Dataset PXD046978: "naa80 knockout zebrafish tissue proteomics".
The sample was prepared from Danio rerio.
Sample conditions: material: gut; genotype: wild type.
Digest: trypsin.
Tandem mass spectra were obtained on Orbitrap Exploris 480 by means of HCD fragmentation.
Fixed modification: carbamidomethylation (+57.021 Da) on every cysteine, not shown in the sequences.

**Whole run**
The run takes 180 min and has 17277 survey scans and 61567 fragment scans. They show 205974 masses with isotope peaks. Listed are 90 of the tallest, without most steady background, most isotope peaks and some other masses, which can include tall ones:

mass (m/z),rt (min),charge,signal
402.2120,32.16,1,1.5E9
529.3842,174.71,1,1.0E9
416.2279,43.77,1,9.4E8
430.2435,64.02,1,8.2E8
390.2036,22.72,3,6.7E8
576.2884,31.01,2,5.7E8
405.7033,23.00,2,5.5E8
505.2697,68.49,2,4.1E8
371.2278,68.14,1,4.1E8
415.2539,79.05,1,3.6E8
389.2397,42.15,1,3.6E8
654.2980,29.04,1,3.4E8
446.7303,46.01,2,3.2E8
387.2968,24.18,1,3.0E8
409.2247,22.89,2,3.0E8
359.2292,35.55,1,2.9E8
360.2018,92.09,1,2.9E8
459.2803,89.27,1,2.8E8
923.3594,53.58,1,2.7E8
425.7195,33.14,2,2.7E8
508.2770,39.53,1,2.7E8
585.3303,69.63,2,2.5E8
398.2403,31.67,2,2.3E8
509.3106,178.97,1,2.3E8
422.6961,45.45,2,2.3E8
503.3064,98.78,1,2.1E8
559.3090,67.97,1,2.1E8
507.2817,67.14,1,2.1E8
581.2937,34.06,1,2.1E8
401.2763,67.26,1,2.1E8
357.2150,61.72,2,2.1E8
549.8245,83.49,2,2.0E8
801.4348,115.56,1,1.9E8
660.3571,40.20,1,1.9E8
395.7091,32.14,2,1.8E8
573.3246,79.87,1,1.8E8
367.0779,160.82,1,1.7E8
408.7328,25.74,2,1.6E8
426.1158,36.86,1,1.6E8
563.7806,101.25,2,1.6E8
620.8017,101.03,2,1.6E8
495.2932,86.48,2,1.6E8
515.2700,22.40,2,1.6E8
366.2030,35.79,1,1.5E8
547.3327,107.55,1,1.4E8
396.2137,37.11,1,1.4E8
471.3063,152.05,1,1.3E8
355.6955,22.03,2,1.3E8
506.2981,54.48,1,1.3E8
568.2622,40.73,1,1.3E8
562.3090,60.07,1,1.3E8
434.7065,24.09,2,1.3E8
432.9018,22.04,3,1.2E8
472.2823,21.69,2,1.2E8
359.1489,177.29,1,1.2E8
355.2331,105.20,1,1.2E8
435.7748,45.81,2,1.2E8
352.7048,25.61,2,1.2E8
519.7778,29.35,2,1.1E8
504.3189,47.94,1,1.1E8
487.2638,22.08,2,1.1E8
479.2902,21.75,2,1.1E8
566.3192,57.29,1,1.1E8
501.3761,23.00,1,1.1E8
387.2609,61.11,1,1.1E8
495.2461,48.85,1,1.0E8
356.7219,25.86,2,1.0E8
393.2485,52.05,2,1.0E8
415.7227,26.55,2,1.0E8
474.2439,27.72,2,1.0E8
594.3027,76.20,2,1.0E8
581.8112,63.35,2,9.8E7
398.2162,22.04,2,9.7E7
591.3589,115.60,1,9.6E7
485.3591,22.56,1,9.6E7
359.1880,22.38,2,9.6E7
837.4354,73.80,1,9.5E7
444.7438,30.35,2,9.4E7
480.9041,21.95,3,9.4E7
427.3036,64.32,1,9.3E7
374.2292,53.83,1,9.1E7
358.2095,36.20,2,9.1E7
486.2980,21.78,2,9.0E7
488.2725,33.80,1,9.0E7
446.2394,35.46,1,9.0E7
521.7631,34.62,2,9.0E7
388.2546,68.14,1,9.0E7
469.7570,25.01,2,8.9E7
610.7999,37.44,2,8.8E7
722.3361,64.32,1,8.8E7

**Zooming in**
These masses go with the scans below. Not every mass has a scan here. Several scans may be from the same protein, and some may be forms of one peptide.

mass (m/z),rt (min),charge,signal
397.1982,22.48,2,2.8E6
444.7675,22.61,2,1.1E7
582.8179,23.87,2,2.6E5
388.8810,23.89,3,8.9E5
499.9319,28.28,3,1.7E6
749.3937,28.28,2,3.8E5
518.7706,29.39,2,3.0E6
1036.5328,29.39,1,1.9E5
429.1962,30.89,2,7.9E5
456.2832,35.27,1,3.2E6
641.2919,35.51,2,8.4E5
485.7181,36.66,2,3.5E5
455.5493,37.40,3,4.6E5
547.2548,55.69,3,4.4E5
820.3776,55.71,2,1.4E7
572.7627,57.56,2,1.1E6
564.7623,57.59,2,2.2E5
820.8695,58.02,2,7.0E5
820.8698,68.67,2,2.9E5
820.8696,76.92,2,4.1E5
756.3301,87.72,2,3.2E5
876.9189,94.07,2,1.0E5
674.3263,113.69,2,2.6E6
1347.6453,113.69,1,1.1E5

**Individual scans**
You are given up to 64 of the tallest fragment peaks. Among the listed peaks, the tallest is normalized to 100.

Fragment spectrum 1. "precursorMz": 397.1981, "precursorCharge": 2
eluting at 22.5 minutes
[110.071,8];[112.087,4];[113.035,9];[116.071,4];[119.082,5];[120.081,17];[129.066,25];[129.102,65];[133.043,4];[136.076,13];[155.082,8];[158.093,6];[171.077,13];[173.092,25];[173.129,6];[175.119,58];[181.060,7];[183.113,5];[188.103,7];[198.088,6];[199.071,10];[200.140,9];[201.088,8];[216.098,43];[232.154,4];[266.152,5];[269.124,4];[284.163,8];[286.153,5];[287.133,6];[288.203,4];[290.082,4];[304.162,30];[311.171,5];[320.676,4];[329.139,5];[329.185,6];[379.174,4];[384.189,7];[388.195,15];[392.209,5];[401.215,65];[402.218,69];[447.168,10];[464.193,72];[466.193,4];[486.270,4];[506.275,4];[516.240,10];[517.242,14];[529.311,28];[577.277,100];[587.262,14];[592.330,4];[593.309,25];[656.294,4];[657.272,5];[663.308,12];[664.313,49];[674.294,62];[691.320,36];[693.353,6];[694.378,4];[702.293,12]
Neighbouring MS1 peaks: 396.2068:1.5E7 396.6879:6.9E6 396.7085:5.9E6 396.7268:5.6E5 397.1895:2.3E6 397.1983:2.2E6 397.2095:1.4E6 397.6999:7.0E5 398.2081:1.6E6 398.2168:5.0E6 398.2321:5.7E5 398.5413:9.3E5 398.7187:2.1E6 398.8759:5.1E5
Match: AESAM(+15.99)IR (possible, 50%)
Protein: Agmatinase, mitochondrial (agmat, Q08C97), if the peptide is right
Fragment annotation: 175.119 = y1 | 288.203 = y2 | 506.275 = y4 | 593.309 = y5 | 201.088 = b2 | 158.093 = y1-NH3 | 529.311 = y5-CH4SO | 173.092 = a2 | 388.195 = parent-H2O^2+ | 112.087 = imm. R-NH3

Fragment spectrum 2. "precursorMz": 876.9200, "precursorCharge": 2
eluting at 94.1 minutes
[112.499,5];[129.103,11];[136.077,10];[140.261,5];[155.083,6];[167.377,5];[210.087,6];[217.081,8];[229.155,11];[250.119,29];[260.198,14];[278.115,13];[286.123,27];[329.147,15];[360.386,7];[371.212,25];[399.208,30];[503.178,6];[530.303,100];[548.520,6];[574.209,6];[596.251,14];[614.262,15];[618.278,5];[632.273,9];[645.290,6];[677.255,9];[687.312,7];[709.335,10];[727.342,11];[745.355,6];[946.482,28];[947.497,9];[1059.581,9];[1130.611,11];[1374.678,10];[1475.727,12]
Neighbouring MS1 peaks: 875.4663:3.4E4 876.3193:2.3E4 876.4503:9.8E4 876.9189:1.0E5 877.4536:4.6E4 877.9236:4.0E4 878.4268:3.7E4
Match: NYTDEAIASDNDAIKL (probable, 90%)
Protein: Proteasome subunit alpha type (psma8, Q6P0I2)
Fragment annotation: 260.198 = y2 | 946.482 = y9 | 1059.581 = y10 | 1130.611 = y11 | 1374.678 = y13 | 1475.727 = y14 | 278.115 = b2 | 250.119 = a2 | 136.077 = imm. Y

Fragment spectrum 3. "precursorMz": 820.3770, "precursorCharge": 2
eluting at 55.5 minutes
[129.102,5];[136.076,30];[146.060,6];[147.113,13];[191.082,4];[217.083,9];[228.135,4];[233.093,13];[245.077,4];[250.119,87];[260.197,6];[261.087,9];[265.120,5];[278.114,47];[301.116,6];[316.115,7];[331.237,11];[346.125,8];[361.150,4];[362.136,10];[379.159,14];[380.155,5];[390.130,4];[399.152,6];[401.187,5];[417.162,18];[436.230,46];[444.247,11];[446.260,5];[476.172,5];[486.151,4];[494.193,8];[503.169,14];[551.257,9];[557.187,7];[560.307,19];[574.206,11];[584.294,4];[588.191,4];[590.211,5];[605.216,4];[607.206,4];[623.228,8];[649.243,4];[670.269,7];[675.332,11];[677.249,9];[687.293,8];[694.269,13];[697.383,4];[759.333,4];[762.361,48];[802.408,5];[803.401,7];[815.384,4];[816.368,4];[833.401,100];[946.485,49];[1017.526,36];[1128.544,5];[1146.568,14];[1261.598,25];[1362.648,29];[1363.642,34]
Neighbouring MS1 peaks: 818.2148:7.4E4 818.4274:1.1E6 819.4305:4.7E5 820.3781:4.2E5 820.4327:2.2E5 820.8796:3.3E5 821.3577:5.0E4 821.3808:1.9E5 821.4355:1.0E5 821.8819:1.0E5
Against scan 2, this peptide measures about 113.09 Da lighter. Shared peaks include that scan's b2. Moved by the same mass: that scan's y2 to 147.113 (y1 here), y9 to 833.401 (y8 here), y10 to 946.485 (y9 here), y11 to 1017.526 (y10 here), y13 to 1261.598 (y12 here).
Match: NYTDEAIASDNDAIK (confident, 99%)
Protein: Proteasome subunit alpha type (psma8, Q6P0I2)
Fragment annotation: 147.113 = y1 | 260.197 = y2 | 331.237 = y3 | 446.260 = y4 | 560.307 = y5 | 675.332 = y6 | 762.361 = y7 | 833.401 = y8 | 946.485 = y9 | 1017.526 = y10 | 1146.568 = y11 | 1261.598 = y12 | 1362.648 = y13 | 278.114 = b2 | 379.159 = b3 | 494.193 = b4 | 623.228 = b5 | 694.269 = b6 | 129.102 = y1-H2O | 815.384 = y8-H2O | 816.368 = y8-NH3 | 1128.544 = y11-H2O | 261.087 = b2-NH3 | 361.150 = b3-H2O | 362.136 = b3-NH3 | 476.172 = b4-H2O | 605.216 = b5-H2O | 677.249 = b6-NH3 | 250.119 = a2 | 217.083 = int TD | 245.077 = int DE | 265.120 = int YT | 301.116 = int NDA | 316.115 = int DEA | 346.125 = int TDE | 417.162 = int TDEA | 136.076 = imm. Y | 1363.642 = y13 M+1

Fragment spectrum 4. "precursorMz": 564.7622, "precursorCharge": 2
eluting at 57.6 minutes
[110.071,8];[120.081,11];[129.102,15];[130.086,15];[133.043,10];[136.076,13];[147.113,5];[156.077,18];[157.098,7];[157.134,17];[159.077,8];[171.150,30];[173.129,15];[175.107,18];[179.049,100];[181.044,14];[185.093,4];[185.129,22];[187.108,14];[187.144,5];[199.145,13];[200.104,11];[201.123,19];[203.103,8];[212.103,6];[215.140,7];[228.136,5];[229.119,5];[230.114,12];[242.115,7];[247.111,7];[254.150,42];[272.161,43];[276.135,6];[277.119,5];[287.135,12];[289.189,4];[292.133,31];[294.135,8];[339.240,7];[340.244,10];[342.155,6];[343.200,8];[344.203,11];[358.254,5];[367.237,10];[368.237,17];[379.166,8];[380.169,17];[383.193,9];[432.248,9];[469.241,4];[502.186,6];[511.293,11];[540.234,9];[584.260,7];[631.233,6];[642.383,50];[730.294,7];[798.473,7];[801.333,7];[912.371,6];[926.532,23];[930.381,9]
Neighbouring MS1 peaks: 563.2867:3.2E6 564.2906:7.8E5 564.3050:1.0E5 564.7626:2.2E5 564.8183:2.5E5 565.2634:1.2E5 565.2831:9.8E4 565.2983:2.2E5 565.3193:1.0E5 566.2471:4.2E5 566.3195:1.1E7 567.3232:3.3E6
Match: VVEAVECWH (probable, 90%)
Protein: Agmatinase, mitochondrial (agmat, Q08C97)
Fragment annotation: 156.077 = y1 | 342.155 = y2 | 502.186 = y3 | 631.233 = y4 | 730.294 = y5 | 801.333 = y6 | 930.381 = y7 | 199.145 = b2 | 912.371 = y7-H2O | 171.150 = a2 | 110.071 = imm. H | 133.043 = imm. C(cam)

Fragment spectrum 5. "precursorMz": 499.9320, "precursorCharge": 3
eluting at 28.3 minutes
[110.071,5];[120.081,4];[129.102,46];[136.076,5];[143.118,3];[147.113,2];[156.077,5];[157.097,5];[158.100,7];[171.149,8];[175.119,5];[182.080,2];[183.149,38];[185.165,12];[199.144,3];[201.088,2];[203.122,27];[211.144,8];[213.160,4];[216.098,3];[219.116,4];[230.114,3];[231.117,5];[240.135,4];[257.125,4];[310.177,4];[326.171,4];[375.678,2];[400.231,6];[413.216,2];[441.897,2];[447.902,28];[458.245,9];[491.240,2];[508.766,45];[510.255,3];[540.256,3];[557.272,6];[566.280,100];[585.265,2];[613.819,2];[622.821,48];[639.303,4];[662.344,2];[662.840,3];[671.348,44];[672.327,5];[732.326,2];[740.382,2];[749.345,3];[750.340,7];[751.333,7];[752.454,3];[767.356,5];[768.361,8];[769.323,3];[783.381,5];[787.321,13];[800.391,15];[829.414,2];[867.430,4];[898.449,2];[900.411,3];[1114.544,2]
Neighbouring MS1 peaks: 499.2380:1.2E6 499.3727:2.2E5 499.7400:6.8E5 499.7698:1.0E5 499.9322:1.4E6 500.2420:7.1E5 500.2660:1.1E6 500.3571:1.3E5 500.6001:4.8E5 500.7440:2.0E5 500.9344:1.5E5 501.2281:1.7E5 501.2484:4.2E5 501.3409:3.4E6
Match: GVPIDTGTSNRPGAR (confident, 99%)
Protein: Agmatinase, mitochondrial (agmat, Q08C97)
Fragment annotation: 175.119 = y1 | 400.231 = y4 | 458.245 = y9^2+ | 508.766 = y10^2+ | 566.280 = y11^2+ | 622.821 = y12^2+ | 671.348 = y13^2+ | 447.902 = y13^3+ | 157.097 = b2 | 740.382 = y7-NH3 | 898.449 = y9-NH3 | 557.272 = y11-H2O^2+ | 613.819 = y12-H2O^2+ | 662.840 = y13-NH3^2+ | 129.102 = a2 | 183.149 = int PI-CO | 211.144 = int PI | 326.171 = int PID

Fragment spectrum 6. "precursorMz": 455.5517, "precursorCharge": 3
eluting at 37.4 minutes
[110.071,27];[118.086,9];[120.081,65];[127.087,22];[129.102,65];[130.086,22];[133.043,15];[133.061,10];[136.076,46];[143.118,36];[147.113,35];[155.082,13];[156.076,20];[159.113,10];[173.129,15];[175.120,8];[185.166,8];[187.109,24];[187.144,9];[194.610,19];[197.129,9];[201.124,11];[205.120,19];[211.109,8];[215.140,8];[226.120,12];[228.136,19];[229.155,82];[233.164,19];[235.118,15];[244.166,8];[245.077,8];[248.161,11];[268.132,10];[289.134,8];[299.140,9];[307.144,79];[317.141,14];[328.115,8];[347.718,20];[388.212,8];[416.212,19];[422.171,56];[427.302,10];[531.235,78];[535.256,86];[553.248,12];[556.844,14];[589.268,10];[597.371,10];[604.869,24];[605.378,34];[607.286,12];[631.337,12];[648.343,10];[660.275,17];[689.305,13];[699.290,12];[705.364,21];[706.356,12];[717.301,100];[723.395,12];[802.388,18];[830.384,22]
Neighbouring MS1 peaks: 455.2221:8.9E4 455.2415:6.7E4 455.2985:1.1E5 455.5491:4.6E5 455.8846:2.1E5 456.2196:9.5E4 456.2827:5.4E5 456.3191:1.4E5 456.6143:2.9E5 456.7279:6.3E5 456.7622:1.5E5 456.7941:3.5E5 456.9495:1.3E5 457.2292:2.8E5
Match: RCVDEGLLDCK (probable, 90%)
Protein: Agmatinase, mitochondrial (agmat, Q08C97)
Fragment annotation: 147.113 = y1 | 307.144 = y2 | 422.171 = y3 | 535.256 = y4 | 268.132 = y4^2+ | 648.343 = y5 | 705.364 = y6 | 317.141 = b2 | 416.212 = b3 | 531.235 = b4 | 660.275 = b5 | 717.301 = b6 | 830.384 = b7 | 129.102 = y1-H2O | 130.086 = y1-NH3 | 289.134 = y2-H2O | 699.290 = b6-H2O | 388.212 = a3 | 689.305 = a6 | 802.388 = a7 | 133.043 = imm. C(cam)

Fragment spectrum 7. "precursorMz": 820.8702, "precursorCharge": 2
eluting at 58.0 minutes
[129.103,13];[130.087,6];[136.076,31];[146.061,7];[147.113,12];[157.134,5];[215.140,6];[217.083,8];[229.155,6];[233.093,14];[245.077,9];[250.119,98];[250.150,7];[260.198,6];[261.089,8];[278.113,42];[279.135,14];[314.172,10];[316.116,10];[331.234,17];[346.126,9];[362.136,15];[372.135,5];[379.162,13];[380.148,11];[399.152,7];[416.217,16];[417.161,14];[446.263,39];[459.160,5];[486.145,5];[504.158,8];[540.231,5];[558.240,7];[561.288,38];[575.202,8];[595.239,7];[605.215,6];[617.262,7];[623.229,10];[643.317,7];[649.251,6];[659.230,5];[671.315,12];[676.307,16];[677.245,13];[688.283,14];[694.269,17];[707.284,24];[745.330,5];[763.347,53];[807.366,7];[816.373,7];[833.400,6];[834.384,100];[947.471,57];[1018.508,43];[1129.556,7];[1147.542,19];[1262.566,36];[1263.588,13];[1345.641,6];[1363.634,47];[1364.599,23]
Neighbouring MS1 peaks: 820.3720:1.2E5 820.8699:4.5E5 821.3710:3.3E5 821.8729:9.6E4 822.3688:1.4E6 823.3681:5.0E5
Relative to scan 3, this peptide measures about 0.99 Da heavier. Shared peaks include scan 3's b2, b3, b5, b6, y1, y2, y3 and y4. Shifted by that mass: scan 3's y5 to 561.288, y6 to 676.307, y7 to 763.347, y8 to 834.384, y9 to 947.471.
Match: NYTDEAIASDN(+0.98)DAIK (confident, 99%)
Protein: Proteasome subunit alpha type (psma8, Q6P0I2)
Fragment annotation: 147.113 = y1 | 260.198 = y2 | 331.234 = y3 | 446.263 = y4 | 561.288 = y5 | 676.307 = y6 | 763.347 = y7 | 834.384 = y8 | 947.471 = y9 | 1018.508 = y10 | 1147.542 = y11 | 1262.566 = y12 | 1363.634 = y13 | 278.113 = b2 | 379.162 = b3 | 623.229 = b5 | 694.269 = b6 | 129.103 = y1-H2O | 130.087 = y1-NH3 | 745.330 = y7-H2O | 816.373 = y8-H2O | 261.089 = b2-NH3 | 362.136 = b3-NH3 | 605.215 = b5-H2O | 677.245 = b6-NH3 | 250.119 = a2 | 595.239 = a5 | 217.083 = int TD | 245.077 = int DE | 314.172 = int EAI | 316.116 = int DEA | 346.126 = int TDE | 380.148 = int YTD | 417.161 = int TDEA | 136.076 = imm. Y

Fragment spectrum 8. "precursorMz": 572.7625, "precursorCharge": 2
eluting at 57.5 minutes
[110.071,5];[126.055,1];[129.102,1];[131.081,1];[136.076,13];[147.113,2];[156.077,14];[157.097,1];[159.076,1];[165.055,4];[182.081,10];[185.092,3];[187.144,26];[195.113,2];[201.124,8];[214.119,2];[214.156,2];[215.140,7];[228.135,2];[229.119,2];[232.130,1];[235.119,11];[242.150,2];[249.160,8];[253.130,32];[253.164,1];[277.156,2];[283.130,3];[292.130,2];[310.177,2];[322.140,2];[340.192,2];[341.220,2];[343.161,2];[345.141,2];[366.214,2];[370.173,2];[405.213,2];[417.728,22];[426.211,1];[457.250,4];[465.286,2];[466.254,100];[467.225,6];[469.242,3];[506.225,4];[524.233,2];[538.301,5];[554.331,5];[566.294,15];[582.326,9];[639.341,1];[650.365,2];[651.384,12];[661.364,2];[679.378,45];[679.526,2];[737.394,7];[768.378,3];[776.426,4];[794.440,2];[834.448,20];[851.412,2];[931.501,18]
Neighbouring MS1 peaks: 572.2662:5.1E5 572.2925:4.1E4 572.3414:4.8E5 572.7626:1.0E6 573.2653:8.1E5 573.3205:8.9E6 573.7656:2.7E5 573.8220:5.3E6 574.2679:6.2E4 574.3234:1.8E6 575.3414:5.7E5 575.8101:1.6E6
Match: LYQTDPSGTY (likely, 80%)
Protein: Proteasome subunit alpha type (psma8, Q6P0I2), if the peptide is right
Fragment annotation: 182.081 = y1 | 283.130 = y2 | 524.233 = y5 | 277.156 = b2 | 405.213 = b3 | 322.140 = y3-H2O | 506.225 = y5-H2O | 249.160 = a2 | 136.076 = imm. Y

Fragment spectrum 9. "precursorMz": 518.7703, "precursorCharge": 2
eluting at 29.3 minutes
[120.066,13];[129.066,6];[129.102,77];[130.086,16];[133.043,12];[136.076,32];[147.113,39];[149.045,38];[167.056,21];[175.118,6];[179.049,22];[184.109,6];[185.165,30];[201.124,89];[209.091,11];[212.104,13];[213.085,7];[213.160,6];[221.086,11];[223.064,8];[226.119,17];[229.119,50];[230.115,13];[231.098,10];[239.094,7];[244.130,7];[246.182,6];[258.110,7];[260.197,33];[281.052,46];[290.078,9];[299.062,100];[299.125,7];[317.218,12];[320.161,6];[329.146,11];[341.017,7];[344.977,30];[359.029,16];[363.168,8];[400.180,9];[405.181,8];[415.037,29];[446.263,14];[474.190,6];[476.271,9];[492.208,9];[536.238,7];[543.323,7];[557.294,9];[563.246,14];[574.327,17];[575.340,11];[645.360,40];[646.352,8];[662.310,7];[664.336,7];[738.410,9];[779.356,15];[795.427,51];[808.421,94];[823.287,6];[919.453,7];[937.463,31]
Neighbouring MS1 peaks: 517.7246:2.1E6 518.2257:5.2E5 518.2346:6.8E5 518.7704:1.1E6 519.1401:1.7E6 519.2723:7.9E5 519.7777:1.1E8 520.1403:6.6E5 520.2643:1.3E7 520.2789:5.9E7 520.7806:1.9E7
Match: VEYAQEAVK (confident, 99%)
Protein: Proteasome subunit alpha type (psma8, Q6P0I2)
Fragment annotation: 147.113 = y1 | 246.182 = y2 | 317.218 = y3 | 446.263 = y4 | 645.360 = y6 | 808.421 = y7 | 937.463 = y8 | 229.119 = b2 | 129.102 = y1-H2O | 130.086 = y1-NH3 | 557.294 = y5-NH3 | 919.453 = y8-H2O | 201.124 = a2 | 329.146 = int AQE | 363.168 = int YAQ | 400.180 = int AQEA | 492.208 = int EYAQ | 136.076 = imm. Y

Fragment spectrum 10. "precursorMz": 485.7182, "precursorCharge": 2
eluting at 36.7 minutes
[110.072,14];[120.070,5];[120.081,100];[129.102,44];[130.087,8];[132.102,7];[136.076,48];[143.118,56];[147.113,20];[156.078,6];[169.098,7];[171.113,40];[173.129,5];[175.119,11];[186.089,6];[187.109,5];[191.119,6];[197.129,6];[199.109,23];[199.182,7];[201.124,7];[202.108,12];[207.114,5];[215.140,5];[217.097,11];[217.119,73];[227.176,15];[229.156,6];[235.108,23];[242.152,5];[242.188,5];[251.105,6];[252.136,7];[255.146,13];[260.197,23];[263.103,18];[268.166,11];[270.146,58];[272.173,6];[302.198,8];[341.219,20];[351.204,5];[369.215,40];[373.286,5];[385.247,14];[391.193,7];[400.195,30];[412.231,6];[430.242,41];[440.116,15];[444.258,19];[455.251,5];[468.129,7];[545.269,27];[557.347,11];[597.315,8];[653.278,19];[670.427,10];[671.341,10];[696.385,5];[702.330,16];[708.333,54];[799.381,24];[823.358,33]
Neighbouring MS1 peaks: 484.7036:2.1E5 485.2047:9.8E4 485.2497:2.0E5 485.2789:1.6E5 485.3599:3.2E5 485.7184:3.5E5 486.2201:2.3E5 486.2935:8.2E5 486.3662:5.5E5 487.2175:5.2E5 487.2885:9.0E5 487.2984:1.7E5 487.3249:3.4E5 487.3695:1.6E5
Match: FDYDGTPR (confident, 99%)
Protein: Proteasome subunit alpha type (psma8, Q6P0I2)
Fragment annotation: 175.119 = y1 | 272.173 = y2 | 430.242 = y4 | 545.269 = y5 | 708.333 = y6 | 823.358 = y7 | 263.103 = b2 | 255.146 = y2-NH3 | 412.231 = y4-H2O | 207.114 = y4-NH3^2+ | 235.108 = a2 | 120.081 = imm. F | 136.076 = imm. Y

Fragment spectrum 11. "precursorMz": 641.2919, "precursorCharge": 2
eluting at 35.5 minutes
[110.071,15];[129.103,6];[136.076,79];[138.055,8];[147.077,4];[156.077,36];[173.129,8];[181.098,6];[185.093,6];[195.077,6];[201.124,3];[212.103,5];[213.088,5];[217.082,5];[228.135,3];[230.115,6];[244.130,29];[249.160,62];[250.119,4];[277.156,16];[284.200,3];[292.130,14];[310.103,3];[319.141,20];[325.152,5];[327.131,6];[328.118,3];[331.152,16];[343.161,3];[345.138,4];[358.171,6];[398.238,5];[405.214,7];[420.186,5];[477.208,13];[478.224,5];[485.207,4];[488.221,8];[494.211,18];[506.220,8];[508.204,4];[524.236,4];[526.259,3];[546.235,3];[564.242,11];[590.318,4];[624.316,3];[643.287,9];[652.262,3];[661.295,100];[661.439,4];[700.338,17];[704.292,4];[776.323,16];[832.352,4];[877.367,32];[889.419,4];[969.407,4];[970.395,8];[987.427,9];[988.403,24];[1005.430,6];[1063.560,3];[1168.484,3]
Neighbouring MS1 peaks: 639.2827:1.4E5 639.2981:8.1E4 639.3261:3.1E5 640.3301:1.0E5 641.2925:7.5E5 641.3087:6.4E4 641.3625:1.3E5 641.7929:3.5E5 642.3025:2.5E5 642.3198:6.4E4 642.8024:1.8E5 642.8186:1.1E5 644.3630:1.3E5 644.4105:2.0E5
Match: LYQTDPSGTYH (confident, 99%)
Protein: Proteasome subunit alpha type (psma8, Q6P0I2)
Fragment annotation: 156.077 = y1 | 319.141 = y2 | 420.186 = y3 | 477.208 = y4 | 564.242 = y5 | 661.295 = y6 | 331.152 = y6^2+ | 776.323 = y7 | 877.367 = y8 | 1005.430 = y9 | 1168.484 = y10 | 277.156 = b2 | 405.214 = b3 | 546.235 = y5-H2O | 643.287 = y6-H2O | 987.427 = y9-H2O | 988.403 = y9-NH3 | 494.211 = y9-H2O^2+ | 700.338 = b6-H2O | 249.160 = a2 | 185.093 = int PS | 212.103 = int QT-H2O | 213.088 = int DP | 217.082 = int TD | 230.115 = int QT | 292.130 = int YQ | 343.161 = int PSGT | 508.204 = int YQTD | 110.071 = imm. H | 136.076 = imm. Y

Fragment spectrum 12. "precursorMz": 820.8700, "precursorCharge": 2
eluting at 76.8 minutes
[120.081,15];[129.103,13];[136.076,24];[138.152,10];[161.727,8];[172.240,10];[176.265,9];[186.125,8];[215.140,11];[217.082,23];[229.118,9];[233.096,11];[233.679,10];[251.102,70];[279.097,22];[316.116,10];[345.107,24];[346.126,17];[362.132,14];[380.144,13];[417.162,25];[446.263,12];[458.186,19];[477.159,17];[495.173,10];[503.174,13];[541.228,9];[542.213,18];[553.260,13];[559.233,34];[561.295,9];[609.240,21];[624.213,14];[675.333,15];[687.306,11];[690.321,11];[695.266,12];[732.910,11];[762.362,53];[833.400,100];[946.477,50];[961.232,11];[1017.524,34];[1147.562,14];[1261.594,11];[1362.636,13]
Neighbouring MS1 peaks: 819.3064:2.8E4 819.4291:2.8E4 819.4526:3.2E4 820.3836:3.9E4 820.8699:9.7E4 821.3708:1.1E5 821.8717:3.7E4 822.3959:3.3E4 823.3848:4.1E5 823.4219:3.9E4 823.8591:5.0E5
Compared with scan 3, the neutral mass is about 0.99 Da heavier. Shared peaks include that scan's y4, y6, y7, y8, y9, y10, y12 and y13. Moved by the same mass: that scan's b2 to 279.097, b3 to 380.144, b4 to 495.173, b5 to 624.213.
Match: N(+0.98)YTDEAIASDNDAIK (confident, 98%)
Protein: Proteasome subunit alpha type (psma8, Q6P0I2)
Fragment annotation: 446.263 = y4 | 675.333 = y6 | 762.362 = y7 | 833.400 = y8 | 946.477 = y9 | 1017.524 = y10 | 1261.594 = y12 | 1362.636 = y13 | 279.097 = b2 | 380.144 = b3 | 495.173 = b4 | 624.213 = b5 | 129.103 = y1-H2O | 362.132 = b3-H2O | 477.159 = b4-H2O | 251.102 = a2 | 217.082 = int TD | 316.116 = int DEA | 346.126 = int TDE | 417.162 = int TDEA | 136.076 = imm. Y

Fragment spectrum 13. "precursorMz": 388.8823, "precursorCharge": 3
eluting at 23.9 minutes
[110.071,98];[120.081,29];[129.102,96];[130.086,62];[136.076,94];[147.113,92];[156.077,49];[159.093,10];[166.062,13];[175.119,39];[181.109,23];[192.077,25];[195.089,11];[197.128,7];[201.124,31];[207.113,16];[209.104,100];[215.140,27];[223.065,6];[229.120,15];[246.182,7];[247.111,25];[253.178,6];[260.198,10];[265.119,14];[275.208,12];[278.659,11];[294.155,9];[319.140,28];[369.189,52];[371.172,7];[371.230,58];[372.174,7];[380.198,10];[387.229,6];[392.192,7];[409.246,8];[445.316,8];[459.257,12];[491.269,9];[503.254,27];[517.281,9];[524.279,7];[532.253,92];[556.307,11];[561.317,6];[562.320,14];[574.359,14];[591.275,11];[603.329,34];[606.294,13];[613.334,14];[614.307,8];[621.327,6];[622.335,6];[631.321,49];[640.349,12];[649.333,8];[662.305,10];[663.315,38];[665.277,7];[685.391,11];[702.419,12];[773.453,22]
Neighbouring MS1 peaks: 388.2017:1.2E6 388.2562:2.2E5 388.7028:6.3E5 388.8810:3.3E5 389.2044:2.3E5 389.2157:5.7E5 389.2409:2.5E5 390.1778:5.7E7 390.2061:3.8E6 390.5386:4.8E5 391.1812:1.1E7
Relative to scan 9, the neutral mass is about 128.10 Da heavier. Shared peaks include that scan's b2 and y1. Moved by the same mass: scan 9's y3 to 445.316 (y4 here), y4 to 574.359 (y5 here), y6 to 773.453 (y7 here).
Match: VEYAQEAVKK (confident, 99%)
Protein: Proteasome subunit alpha type (psma8, Q6P0I2)
Fragment annotation: 147.113 = y1 | 275.208 = y2 | 445.316 = y4 | 574.359 = y5 | 702.419 = y6 | 773.453 = y7 | 387.229 = y7^2+ | 229.120 = b2 | 591.275 = b5 | 129.102 = y1-H2O | 130.086 = y1-NH3 | 685.391 = y6-NH3 | 524.279 = y9-H2O^2+ | 201.124 = a2 | 136.076 = imm. Y

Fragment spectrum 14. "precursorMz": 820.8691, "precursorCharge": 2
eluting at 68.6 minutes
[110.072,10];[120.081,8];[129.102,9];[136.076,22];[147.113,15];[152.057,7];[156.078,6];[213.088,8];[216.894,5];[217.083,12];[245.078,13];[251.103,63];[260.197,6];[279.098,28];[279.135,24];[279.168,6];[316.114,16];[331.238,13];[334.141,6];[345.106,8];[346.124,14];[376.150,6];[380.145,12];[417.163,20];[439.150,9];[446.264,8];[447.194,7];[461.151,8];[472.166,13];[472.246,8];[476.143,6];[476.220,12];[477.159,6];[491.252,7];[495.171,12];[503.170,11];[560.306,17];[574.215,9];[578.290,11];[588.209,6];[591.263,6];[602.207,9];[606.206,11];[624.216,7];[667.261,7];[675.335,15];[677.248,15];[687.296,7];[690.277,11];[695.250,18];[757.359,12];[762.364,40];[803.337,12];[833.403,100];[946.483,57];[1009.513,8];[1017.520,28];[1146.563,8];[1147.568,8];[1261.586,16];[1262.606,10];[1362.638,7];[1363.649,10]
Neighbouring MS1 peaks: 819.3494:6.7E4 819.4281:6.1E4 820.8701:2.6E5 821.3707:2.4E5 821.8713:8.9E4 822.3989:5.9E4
Same precursor as scan 12, but 8 min earlier. Recurring here: that scan's y4, y6, y7, y8, y9, y10, y12 and y13.
Match: N(+0.98)YTDEAIASDNDAIK (confident, 99%)
Protein: Proteasome subunit alpha type (psma8, Q6P0I2)
Fragment annotation: 147.113 = y1 | 260.197 = y2 | 331.238 = y3 | 446.264 = y4 | 560.306 = y5 | 675.335 = y6 | 762.364 = y7 | 833.403 = y8 | 946.483 = y9 | 1017.520 = y10 | 1146.563 = y11 | 1261.586 = y12 | 1362.638 = y13 | 279.098 = b2 | 380.145 = b3 | 495.171 = b4 | 624.216 = b5 | 695.250 = b6 | 129.102 = y1-H2O | 477.159 = b4-H2O | 606.206 = b5-H2O | 677.248 = b6-H2O | 251.103 = a2 | 667.261 = a6 | 217.083 = int TD | 245.078 = int DE | 316.114 = int DEA | 345.106 = int DND | 346.124 = int TDE | 417.163 = int TDEA | 136.076 = imm. Y | 1147.568 = y11 M+1 | 1363.649 = y13 M+1

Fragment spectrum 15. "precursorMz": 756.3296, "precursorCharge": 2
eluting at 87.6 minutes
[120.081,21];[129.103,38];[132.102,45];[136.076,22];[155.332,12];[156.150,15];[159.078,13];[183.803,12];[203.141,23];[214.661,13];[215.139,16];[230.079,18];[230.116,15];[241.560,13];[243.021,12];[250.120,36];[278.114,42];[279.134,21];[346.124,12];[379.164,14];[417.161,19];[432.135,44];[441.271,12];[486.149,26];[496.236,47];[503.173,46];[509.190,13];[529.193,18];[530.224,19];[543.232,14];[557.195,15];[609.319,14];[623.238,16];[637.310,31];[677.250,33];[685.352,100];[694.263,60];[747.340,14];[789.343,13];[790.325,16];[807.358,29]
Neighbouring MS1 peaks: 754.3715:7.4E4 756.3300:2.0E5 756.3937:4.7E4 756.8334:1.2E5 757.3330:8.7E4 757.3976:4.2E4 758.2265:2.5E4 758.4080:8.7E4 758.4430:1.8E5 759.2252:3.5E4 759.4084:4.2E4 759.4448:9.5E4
Against scan 3, this peptide measures about 128.09 Da lighter. Recurring here: scan 3's b2, b3, b5 and b6. Shifted by that mass: scan 3's y2 to 132.102 (y1 here), y3 to 203.141 (y2 here).
Match: NYTDEAIASDNDAI (confident, 99%)
Protein: Proteasome subunit alpha type (psma8, Q6P0I2)
Fragment annotation: 132.102 = y1 | 203.141 = y2 | 278.114 = b2 | 379.164 = b3 | 623.238 = b5 | 694.263 = b6 | 807.358 = b7 | 677.250 = b6-NH3 | 789.343 = b7-H2O | 790.325 = b7-NH3 | 250.120 = a2 | 747.340 = parent-H2O^2+ | 346.124 = int TDE | 509.190 = int YTDE | 136.076 = imm. Y

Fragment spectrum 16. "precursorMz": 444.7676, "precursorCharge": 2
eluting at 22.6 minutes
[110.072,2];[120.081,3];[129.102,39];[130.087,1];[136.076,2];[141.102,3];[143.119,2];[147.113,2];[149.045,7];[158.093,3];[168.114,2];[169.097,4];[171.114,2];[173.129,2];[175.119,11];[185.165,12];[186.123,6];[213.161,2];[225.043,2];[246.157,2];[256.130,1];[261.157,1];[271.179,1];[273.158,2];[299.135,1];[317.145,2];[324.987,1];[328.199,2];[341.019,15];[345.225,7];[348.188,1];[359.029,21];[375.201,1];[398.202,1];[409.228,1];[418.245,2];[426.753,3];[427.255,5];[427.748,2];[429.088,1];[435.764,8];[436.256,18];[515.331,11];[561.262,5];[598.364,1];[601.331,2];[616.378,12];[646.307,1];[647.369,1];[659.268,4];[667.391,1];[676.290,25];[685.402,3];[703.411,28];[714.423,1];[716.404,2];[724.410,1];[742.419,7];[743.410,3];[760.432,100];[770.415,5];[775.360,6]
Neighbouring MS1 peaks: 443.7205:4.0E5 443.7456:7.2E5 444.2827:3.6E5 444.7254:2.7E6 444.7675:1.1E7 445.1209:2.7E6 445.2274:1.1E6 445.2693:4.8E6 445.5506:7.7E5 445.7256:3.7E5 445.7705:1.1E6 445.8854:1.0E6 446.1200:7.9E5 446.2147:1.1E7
Match: KGSTAVGIR (confident, 99%)
Protein: Proteasome subunit alpha type (psma8, Q6P0I2)
Fragment annotation: 175.119 = y1 | 345.225 = y3 | 515.331 = y5 | 616.378 = y6 | 703.411 = y7 | 760.432 = y8 | 186.123 = b2 | 273.158 = b3 | 601.331 = b7 | 158.093 = y1-NH3 | 271.179 = y2-NH3 | 328.199 = y3-NH3 | 598.364 = y6-H2O | 685.402 = y7-H2O | 742.419 = y8-H2O | 743.410 = y8-NH3 | 168.114 = b2-H2O | 169.097 = b2-NH3 | 256.130 = b3-NH3 | 435.764 = parent-H2O^2+ | 436.256 = parent-NH3^2+ | 143.119 = int AV-CO | 171.114 = int AV | 317.145 = int GSTA

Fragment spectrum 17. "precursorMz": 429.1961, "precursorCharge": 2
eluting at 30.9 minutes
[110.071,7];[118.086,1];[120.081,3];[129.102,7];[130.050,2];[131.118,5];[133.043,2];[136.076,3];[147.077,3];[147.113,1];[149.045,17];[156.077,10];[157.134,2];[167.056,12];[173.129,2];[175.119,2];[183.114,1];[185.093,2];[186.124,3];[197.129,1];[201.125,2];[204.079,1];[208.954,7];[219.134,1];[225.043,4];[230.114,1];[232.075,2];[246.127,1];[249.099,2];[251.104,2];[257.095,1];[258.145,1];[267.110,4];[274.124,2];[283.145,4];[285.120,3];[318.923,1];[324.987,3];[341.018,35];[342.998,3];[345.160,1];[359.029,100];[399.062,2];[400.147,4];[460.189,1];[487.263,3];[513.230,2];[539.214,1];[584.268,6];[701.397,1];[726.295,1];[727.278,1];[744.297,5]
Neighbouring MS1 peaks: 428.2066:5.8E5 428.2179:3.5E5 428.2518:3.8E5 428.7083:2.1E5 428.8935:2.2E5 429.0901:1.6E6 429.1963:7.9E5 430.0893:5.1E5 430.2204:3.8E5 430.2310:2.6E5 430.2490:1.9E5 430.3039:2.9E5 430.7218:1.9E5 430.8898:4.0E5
Match: ICALDEH (confident, 99%)
Protein: Proteasome subunit alpha type (psma8, Q6P0I2)
Fragment annotation: 156.077 = y1 | 285.120 = y2 | 400.147 = y3 | 513.230 = y4 | 584.268 = y5 | 744.297 = y6 | 274.124 = b2 | 345.160 = b3 | 267.110 = y2-H2O | 726.295 = y6-H2O | 246.127 = a2 | 110.071 = imm. H | 133.043 = imm. C(cam)

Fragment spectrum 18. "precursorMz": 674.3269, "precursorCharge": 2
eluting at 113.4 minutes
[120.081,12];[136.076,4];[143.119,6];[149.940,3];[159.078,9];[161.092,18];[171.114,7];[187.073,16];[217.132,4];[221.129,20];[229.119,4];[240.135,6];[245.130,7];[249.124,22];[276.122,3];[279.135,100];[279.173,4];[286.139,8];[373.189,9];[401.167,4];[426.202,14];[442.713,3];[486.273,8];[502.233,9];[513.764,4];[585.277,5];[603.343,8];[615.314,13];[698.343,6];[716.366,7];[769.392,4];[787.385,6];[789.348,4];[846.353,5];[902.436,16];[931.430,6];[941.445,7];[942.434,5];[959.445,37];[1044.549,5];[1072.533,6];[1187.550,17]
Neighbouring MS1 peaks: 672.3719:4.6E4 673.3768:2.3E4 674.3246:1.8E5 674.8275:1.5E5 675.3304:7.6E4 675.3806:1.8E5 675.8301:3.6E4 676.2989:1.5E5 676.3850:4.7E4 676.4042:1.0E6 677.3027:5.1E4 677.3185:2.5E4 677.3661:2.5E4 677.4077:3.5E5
Match: LPFQETADGLDAA (confident, 99%)
Protein: Agmatinase, mitochondrial (agmat, Q08C97)
Fragment annotation: 161.092 = y2 | 276.122 = y3 | 486.273 = b4 | 615.314 = b5 | 716.366 = b6 | 787.385 = b7 | 902.436 = b8 | 959.445 = b9 | 1072.533 = b10 | 1187.550 = b11 | 698.343 = b6-H2O | 769.392 = b7-H2O | 941.445 = b9-H2O | 942.434 = b9-NH3 | 286.139 = int DGL | 373.189 = int PFQ | 401.167 = int DGLD | 502.233 = int PFQE | 120.081 = imm. F

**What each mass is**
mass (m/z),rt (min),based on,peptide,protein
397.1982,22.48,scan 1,AESAM(+15.99)IR (only a guess),"agmat, if the peptide is right"
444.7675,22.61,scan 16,KGSTAVGIR,psma8
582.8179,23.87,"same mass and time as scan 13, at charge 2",VEYAQEAVKK,psma8
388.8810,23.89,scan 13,VEYAQEAVKK,psma8
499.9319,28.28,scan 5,GVPIDTGTSNRPGAR,agmat
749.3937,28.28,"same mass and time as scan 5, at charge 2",GVPIDTGTSNRPGAR,agmat
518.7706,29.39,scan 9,VEYAQEAVK,psma8
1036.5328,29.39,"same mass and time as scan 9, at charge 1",VEYAQEAVK,psma8
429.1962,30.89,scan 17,ICALDEH,psma8
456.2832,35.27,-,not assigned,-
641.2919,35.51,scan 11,LYQTDPSGTYH,psma8
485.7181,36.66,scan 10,FDYDGTPR,psma8
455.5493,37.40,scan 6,RCVDEGLLDCK,agmat
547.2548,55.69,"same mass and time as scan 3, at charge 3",NYTDEAIASDNDAIK,psma8
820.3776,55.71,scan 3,NYTDEAIASDNDAIK,psma8
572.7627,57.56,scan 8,LYQTDPSGTY (uncertain),"psma8, if the peptide is right"
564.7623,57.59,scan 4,VVEAVECWH,agmat
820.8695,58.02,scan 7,NYTDEAIASDN(+0.98)DAIK,psma8
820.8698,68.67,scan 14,N(+0.98)YTDEAIASDNDAIK,psma8
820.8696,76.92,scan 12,N(+0.98)YTDEAIASDNDAIK,psma8
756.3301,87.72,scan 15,NYTDEAIASDNDAI,psma8
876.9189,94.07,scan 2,NYTDEAIASDNDAIKL,psma8
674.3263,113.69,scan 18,LPFQETADGLDAA,agmat
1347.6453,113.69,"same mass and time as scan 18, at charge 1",LPFQETADGLDAA,agmat

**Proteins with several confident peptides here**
- Scans 2, 3, 7, 9, 10, 11, 12, 13, 14, 15, 16 and 17: 9 peptides of Proteasome subunit alpha type (psma8, Q6P0I2). These scans cover residues 21-38, 64-70, 138-156 and 177-192 of its 251 residues. Scan 8 may belong here too.
- Scans 4, 5, 6 and 18: 4 peptides of Agmatinase, mitochondrial (agmat, Q08C97). These scans cover residues 76-88, 91-105, 221-231 and 258-266 of its 366 residues. Scan 1 may belong here too.